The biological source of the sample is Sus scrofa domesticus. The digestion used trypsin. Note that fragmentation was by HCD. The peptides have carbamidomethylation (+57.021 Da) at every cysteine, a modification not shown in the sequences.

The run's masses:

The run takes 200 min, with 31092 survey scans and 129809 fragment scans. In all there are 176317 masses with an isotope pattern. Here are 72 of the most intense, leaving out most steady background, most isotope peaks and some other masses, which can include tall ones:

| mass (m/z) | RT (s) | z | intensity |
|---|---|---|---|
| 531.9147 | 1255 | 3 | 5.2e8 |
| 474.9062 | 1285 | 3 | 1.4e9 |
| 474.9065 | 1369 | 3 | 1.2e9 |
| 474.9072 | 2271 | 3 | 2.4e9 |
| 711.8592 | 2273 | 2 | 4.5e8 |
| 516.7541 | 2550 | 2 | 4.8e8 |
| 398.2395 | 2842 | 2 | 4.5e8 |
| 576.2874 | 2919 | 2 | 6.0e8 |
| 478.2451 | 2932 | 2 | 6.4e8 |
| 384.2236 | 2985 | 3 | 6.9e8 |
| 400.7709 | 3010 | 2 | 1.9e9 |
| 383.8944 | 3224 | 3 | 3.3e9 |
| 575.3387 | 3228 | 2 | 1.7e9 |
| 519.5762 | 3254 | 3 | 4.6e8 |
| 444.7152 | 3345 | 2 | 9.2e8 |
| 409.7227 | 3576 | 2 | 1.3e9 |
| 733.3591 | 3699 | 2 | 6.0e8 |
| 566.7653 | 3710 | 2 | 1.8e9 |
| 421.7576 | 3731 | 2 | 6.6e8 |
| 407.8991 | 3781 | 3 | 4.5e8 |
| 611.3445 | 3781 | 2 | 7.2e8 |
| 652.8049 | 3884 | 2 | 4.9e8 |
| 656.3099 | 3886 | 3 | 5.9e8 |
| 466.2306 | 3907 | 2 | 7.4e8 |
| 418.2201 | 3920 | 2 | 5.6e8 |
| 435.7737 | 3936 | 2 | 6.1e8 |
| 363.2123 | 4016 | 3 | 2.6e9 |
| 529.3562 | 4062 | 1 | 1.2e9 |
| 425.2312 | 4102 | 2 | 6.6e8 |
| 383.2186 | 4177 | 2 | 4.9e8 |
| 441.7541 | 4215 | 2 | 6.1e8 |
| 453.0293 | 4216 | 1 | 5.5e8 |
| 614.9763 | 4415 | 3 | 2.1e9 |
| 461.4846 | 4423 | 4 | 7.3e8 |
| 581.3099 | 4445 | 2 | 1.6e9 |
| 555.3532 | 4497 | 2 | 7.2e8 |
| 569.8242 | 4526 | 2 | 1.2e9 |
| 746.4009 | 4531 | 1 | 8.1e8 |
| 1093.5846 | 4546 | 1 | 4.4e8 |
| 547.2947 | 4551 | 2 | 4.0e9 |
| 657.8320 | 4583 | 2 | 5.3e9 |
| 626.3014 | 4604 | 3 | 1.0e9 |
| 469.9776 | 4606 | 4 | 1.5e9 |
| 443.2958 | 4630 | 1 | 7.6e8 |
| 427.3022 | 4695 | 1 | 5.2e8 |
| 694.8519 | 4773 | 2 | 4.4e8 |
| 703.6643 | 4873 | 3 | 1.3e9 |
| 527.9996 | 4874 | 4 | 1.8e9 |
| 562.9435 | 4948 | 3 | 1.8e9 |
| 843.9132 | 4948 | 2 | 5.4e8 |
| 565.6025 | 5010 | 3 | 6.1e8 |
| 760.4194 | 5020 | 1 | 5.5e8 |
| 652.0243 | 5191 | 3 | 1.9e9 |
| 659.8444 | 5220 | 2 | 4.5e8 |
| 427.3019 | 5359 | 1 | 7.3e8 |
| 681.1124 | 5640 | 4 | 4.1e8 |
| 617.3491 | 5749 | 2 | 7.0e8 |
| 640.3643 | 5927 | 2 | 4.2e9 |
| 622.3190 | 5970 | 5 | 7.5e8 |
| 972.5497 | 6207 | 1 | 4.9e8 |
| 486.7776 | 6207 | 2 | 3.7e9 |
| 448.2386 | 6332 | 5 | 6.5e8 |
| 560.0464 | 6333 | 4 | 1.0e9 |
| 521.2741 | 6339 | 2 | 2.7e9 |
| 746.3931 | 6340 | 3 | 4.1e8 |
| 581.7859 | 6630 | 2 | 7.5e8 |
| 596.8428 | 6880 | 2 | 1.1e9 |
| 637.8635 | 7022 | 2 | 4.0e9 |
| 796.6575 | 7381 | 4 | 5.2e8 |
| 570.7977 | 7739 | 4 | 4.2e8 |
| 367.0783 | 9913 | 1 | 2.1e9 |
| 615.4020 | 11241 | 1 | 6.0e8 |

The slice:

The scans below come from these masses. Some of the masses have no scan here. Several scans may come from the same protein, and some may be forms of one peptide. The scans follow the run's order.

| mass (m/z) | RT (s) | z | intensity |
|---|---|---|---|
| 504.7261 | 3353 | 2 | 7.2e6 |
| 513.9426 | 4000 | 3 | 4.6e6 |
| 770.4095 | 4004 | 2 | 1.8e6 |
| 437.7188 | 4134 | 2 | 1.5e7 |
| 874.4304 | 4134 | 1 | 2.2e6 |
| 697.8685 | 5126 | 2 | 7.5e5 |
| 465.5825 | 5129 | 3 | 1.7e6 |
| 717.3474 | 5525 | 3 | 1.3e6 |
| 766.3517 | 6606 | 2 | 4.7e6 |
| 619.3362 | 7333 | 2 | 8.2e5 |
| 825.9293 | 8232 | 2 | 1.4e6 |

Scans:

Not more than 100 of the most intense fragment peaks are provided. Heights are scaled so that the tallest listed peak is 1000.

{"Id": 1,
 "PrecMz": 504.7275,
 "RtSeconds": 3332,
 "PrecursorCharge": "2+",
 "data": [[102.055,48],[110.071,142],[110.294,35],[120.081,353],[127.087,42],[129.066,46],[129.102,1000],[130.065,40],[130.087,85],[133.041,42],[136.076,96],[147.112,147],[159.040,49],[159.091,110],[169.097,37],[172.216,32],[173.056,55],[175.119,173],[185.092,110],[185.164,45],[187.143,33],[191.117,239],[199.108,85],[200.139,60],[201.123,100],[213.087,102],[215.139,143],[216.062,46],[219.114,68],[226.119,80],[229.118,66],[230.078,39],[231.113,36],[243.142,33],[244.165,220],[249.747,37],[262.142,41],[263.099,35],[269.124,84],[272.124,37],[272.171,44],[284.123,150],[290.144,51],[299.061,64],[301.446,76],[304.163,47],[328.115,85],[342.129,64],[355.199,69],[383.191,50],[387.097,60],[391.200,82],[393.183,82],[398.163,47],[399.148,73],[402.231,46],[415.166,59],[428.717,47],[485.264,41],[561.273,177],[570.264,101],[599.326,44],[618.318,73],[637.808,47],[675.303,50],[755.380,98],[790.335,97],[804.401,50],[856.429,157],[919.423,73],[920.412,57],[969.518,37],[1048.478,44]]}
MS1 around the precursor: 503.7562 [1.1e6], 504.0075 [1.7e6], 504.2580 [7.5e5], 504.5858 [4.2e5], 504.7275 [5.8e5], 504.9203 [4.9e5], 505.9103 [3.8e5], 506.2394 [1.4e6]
Explained peaks:
- 129.102: y1-H2O+
- 120.081: Imm-F
- 191.117: a2+
- 561.273: y5+
- 147.112: y1+
- 790.335: y7+
- 130.087: y1-NH3+
- 393.183: y3+
- 219.114: b2+
- 415.166: internal PAMD
- 675.303: y6+
- 262.142: y2+
Sequence: AFDNPAMDK, probability 99%
Protein: Sodium-dependent phosphate transport protein 2B (SLC34A2, F1S5A6)

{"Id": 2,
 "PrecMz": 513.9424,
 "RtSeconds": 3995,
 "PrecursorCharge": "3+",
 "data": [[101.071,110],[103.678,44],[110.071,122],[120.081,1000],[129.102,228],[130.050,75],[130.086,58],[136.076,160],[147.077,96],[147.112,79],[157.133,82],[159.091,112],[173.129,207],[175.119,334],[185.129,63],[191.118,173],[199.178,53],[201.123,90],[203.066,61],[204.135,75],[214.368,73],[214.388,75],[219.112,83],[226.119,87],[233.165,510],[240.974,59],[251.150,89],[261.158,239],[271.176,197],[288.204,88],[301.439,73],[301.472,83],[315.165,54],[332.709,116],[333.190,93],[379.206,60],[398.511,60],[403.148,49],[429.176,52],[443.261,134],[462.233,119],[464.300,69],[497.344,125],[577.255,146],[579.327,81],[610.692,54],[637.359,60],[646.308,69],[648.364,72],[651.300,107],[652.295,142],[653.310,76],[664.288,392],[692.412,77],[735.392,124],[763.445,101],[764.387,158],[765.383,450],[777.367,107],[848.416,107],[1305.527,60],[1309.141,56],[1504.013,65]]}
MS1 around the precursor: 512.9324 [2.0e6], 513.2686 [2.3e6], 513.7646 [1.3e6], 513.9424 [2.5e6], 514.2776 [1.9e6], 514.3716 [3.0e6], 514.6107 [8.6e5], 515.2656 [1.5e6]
Explained peaks:
- 664.288: y6+
- 175.119: y1+
- 173.129: a2+
- 577.255: y5+
- 110.071: Imm-H
- 462.233: y4+
- 101.071: Imm-Q
- 777.367: y7+
- 848.416: y8+
- 763.445: b7+
- 333.190: y3+
- 201.123: b2+
- 579.327: b5+
- 692.412: b6+
- 379.206: internal LHQ
- 403.148: internal DESA
Sequence: TVLHQIALSDESAR, probability 99%
Protein: Sodium-dependent phosphate transport protein 2B (SLC34A2, F1S5A6)

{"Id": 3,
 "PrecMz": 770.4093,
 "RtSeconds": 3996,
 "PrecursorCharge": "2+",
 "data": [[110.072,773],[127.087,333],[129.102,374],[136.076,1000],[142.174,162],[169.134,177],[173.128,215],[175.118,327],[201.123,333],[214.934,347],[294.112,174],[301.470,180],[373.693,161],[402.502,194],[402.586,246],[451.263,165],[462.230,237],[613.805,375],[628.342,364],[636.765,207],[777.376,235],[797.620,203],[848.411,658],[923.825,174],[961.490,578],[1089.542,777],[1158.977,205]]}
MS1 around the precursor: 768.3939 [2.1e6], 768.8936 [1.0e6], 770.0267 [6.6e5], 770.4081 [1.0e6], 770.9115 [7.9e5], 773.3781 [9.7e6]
The same neutral mass as scan 2, at another charge and at about the same time. The peaks in common include scan 2's b2+, y1+, y4+, y7+ and y8+.
Explained peaks:
- 1089.542: y10+
- 110.072: Imm-H
- 848.411: y8+
- 961.490: y9+
- 613.805: y11++
- 201.123: b2+
- 175.118: y1+
- 462.230: y4+
- 777.376: y7+
- 173.128: a2+
- 451.263: b4+
Sequence: TVLHQIALSDESAR, probability 99%
Protein: Sodium-dependent phosphate transport protein 2B (SLC34A2, F1S5A6)

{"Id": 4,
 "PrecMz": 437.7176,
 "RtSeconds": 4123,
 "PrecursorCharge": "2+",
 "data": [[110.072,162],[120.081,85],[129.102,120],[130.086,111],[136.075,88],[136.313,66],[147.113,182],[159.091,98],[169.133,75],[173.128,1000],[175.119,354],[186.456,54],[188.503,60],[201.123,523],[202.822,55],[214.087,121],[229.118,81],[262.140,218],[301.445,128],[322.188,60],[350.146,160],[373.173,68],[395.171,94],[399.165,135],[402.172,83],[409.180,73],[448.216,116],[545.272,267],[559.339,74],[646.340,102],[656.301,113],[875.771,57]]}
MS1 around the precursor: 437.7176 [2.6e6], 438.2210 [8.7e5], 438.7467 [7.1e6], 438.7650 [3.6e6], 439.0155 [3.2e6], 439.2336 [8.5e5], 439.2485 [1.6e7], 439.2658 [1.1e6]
Explained peaks:
- 173.128: a2+
- 201.123: b2+
- 545.272: y4+
- 262.140: y2+
- 147.113: y1+
- 399.165: internal PWD
- 129.102: y1-H2O+
- 448.216: y3+
- 656.301: y5-H2O+
- 130.086: y1-NH3+
- 159.091: Imm-W
Sequence: SLEPWDK, probability 99%
Protein: Sodium-dependent phosphate transport protein 2B (SLC34A2, F1S5A6)

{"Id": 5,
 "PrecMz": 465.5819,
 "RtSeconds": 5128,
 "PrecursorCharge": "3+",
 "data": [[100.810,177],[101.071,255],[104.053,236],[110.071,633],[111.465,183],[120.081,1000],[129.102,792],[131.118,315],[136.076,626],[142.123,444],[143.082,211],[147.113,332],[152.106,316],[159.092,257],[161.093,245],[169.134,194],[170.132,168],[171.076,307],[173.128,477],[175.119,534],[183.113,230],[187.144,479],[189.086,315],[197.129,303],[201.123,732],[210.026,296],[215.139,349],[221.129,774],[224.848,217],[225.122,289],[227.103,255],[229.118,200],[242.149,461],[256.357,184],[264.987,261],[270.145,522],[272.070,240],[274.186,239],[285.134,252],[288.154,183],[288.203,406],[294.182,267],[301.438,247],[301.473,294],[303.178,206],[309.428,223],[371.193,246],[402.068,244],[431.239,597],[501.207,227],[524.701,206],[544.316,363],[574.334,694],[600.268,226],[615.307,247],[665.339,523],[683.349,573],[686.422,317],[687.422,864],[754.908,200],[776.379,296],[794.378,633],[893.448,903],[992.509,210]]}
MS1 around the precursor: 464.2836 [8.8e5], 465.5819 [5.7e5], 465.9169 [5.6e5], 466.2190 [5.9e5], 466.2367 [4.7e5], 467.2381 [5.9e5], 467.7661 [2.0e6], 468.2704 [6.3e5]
Explained peaks:
- 120.081: Imm-F
- 893.448: y7+
- 129.102: y1-H2O+
- 110.071: Imm-H
- 794.378: y6+
- 431.239: y3+
- 665.339: y5+
- 270.145: internal STV-H2O
- 187.144: a2+
- 215.139: b2+
- 147.113: y1+
- 197.129: b2-H2O+
- 776.379: y6-H2O+
- 294.182: y2+
- 501.207: internal ESFH
- 992.509: y8+
- 288.154: internal STV
Sequence: LTSTVVESFHFK, probability 99%
Protein: Sodium-dependent phosphate transport protein 2B (SLC34A2, F1S5A6)

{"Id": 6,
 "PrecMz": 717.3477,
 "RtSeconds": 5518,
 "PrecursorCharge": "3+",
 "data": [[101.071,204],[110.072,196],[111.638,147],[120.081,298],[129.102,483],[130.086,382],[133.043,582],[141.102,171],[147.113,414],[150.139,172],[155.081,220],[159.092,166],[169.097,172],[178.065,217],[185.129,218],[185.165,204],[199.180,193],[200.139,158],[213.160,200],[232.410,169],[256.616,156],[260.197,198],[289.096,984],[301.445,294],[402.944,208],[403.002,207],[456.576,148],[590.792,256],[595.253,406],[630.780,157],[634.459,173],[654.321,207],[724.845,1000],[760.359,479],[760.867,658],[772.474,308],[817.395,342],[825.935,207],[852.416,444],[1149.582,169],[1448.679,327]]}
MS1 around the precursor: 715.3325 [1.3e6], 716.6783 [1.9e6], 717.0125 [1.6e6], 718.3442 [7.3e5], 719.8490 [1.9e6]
Explained peaks:
- 724.845: y13++
- 289.096: b3+
- 760.867: y14++ M+1
- 133.043: Imm-C(cam)
- 129.102: y1-H2O+
- 760.359: y14++
- 147.113: y1+
- 130.086: y1-NH3+
- 1448.679: y13+
- 772.474: y7+
- 101.071: a2+
- 260.197: y2+
- 1149.582: y10+
Sequence: AGCQVIAPSDMMDGRVEAIK with an M+2 precursor, probability 90%
Protein: Delta-aminolevulinic acid dehydratase (A0A4X1V2V7)

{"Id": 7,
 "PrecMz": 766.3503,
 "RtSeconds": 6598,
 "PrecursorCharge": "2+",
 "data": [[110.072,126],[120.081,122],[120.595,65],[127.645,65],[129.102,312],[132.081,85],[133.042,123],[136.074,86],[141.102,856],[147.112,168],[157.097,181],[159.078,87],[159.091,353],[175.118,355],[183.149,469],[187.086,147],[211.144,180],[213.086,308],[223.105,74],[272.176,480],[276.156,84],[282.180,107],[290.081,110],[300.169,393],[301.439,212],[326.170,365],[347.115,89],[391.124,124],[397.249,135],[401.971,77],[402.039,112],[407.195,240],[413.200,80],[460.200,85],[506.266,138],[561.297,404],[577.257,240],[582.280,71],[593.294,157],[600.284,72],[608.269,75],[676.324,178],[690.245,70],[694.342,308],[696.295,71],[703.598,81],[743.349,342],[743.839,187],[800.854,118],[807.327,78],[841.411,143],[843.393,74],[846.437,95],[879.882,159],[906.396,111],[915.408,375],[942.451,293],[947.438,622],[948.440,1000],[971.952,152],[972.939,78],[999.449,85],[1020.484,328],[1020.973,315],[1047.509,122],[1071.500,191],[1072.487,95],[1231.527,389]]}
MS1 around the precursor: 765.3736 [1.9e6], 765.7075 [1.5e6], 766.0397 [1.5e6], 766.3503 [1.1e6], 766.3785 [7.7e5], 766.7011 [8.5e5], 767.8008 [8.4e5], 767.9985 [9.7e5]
Explained peaks:
- 272.176: a2+
- 300.169: b2+
- 1231.527: y10+
- 159.091: Imm-W
- 129.102: y1-H2O+
- 694.342: y6+
- 942.451: y8+
- 407.195: y3+
- 1071.500: y9+
- 147.112: y1+
- 593.294: y5+
- 841.411: y7+
- 506.266: y4+
- 391.124: internal CET
- 133.042: Imm-C(cam)
- 120.081: Imm-F
- 460.200: b3+
- 276.156: y2+
Sequence: IWCETFTSVMEK with an M+1 precursor, probability 99%
Protein: Sodium-dependent phosphate transport protein 2B (SLC34A2, F1S5A6)

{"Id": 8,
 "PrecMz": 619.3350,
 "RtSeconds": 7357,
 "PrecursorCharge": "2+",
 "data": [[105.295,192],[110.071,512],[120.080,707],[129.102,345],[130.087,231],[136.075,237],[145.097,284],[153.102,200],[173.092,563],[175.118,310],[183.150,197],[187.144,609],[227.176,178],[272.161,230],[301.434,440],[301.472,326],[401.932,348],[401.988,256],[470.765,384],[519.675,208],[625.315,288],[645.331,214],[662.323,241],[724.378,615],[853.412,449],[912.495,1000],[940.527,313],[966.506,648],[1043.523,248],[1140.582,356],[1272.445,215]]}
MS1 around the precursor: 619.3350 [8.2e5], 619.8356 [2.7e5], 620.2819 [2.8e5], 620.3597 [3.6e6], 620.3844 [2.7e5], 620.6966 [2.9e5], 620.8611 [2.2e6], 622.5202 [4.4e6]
Explained peaks:
- 120.080: Imm-F
- 966.506: y8+
- 724.378: y6+
- 173.092: b2+
- 853.412: y7+
- 175.118: y1+
- 625.315: y5+
- 145.097: a2+
- 272.161: b3+
Sequence: TAVLEVMTAFR, probability 99%
Protein: Delta-aminolevulinic acid dehydratase (A0A4X1V2V7)

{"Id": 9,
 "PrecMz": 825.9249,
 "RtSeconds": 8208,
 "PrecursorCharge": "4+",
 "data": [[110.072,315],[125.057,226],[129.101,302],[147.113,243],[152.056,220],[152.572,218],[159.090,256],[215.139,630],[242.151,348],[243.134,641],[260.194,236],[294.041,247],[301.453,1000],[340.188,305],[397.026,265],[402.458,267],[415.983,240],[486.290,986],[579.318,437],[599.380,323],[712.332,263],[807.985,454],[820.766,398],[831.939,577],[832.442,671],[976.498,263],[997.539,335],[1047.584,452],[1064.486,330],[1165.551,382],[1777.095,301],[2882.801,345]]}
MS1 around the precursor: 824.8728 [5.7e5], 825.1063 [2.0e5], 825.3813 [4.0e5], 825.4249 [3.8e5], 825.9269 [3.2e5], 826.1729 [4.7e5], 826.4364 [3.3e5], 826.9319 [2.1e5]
Explained peaks:
- 486.290: y4+
- 832.442: y14++ M+1
- 243.134: b2+
- 215.139: a2+
- 831.939: y14++
- 1165.551: b11+
- 997.539: y8+
- 599.380: y5+
- 110.072: Imm-H
- 340.188: internal LPE
- 129.101: y1-H2O+
- 159.090: Imm-W
- 147.113: y1+
- 260.194: y2+
Sequence: IELQPSHSAMALVEEPPKVEDPWDLPELK with an M+3 precursor, probability 90%
Protein: Sodium-dependent phosphate transport protein 2B (SLC34A2, F1S5A6)

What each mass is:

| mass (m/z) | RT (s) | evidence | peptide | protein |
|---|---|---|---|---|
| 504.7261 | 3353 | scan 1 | AFDNPAMDK | SLC34A2 |
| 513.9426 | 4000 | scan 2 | TVLHQIALSDESAR | SLC34A2 |
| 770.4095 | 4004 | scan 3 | TVLHQIALSDESAR | SLC34A2 |
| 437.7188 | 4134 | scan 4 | SLEPWDK | SLC34A2 |
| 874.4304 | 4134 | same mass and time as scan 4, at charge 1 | SLEPWDK | SLC34A2 |
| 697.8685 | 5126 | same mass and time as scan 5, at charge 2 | LTSTVVESFHFK | SLC34A2 |
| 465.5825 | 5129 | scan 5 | LTSTVVESFHFK | SLC34A2 |
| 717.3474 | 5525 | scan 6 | AGCQVIAPSDMMDGRVEAIK with an M+2 precursor | Delta-aminolevulinic acid dehydratase (A0A4X1V2V7) |
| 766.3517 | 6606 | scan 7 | IWCETFTSVMEK with an M+1 precursor | SLC34A2 |
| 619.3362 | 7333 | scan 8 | TAVLEVMTAFR | Delta-aminolevulinic acid dehydratase (A0A4X1V2V7) |
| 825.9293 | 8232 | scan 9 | IELQPSHSAMALVEEPPKVEDPWDLPELK with an M+3 precursor | SLC34A2 |

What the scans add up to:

- Scans 1, 2, 3, 4, 5, 7 and 9: 6 peptides of Sodium-dependent phosphate transport protein 2B (SLC34A2, F1S5A6). These scans cover residues 36-64, 232-243, 269-282, 289-300, 587-593 and 645-653 of its 671 residues.
- Scans 6 and 8: 2 peptides of Delta-aminolevulinic acid dehydratase (A0A4X1V2V7). These scans cover residues 160-179 and 298-308 of its 329 residues.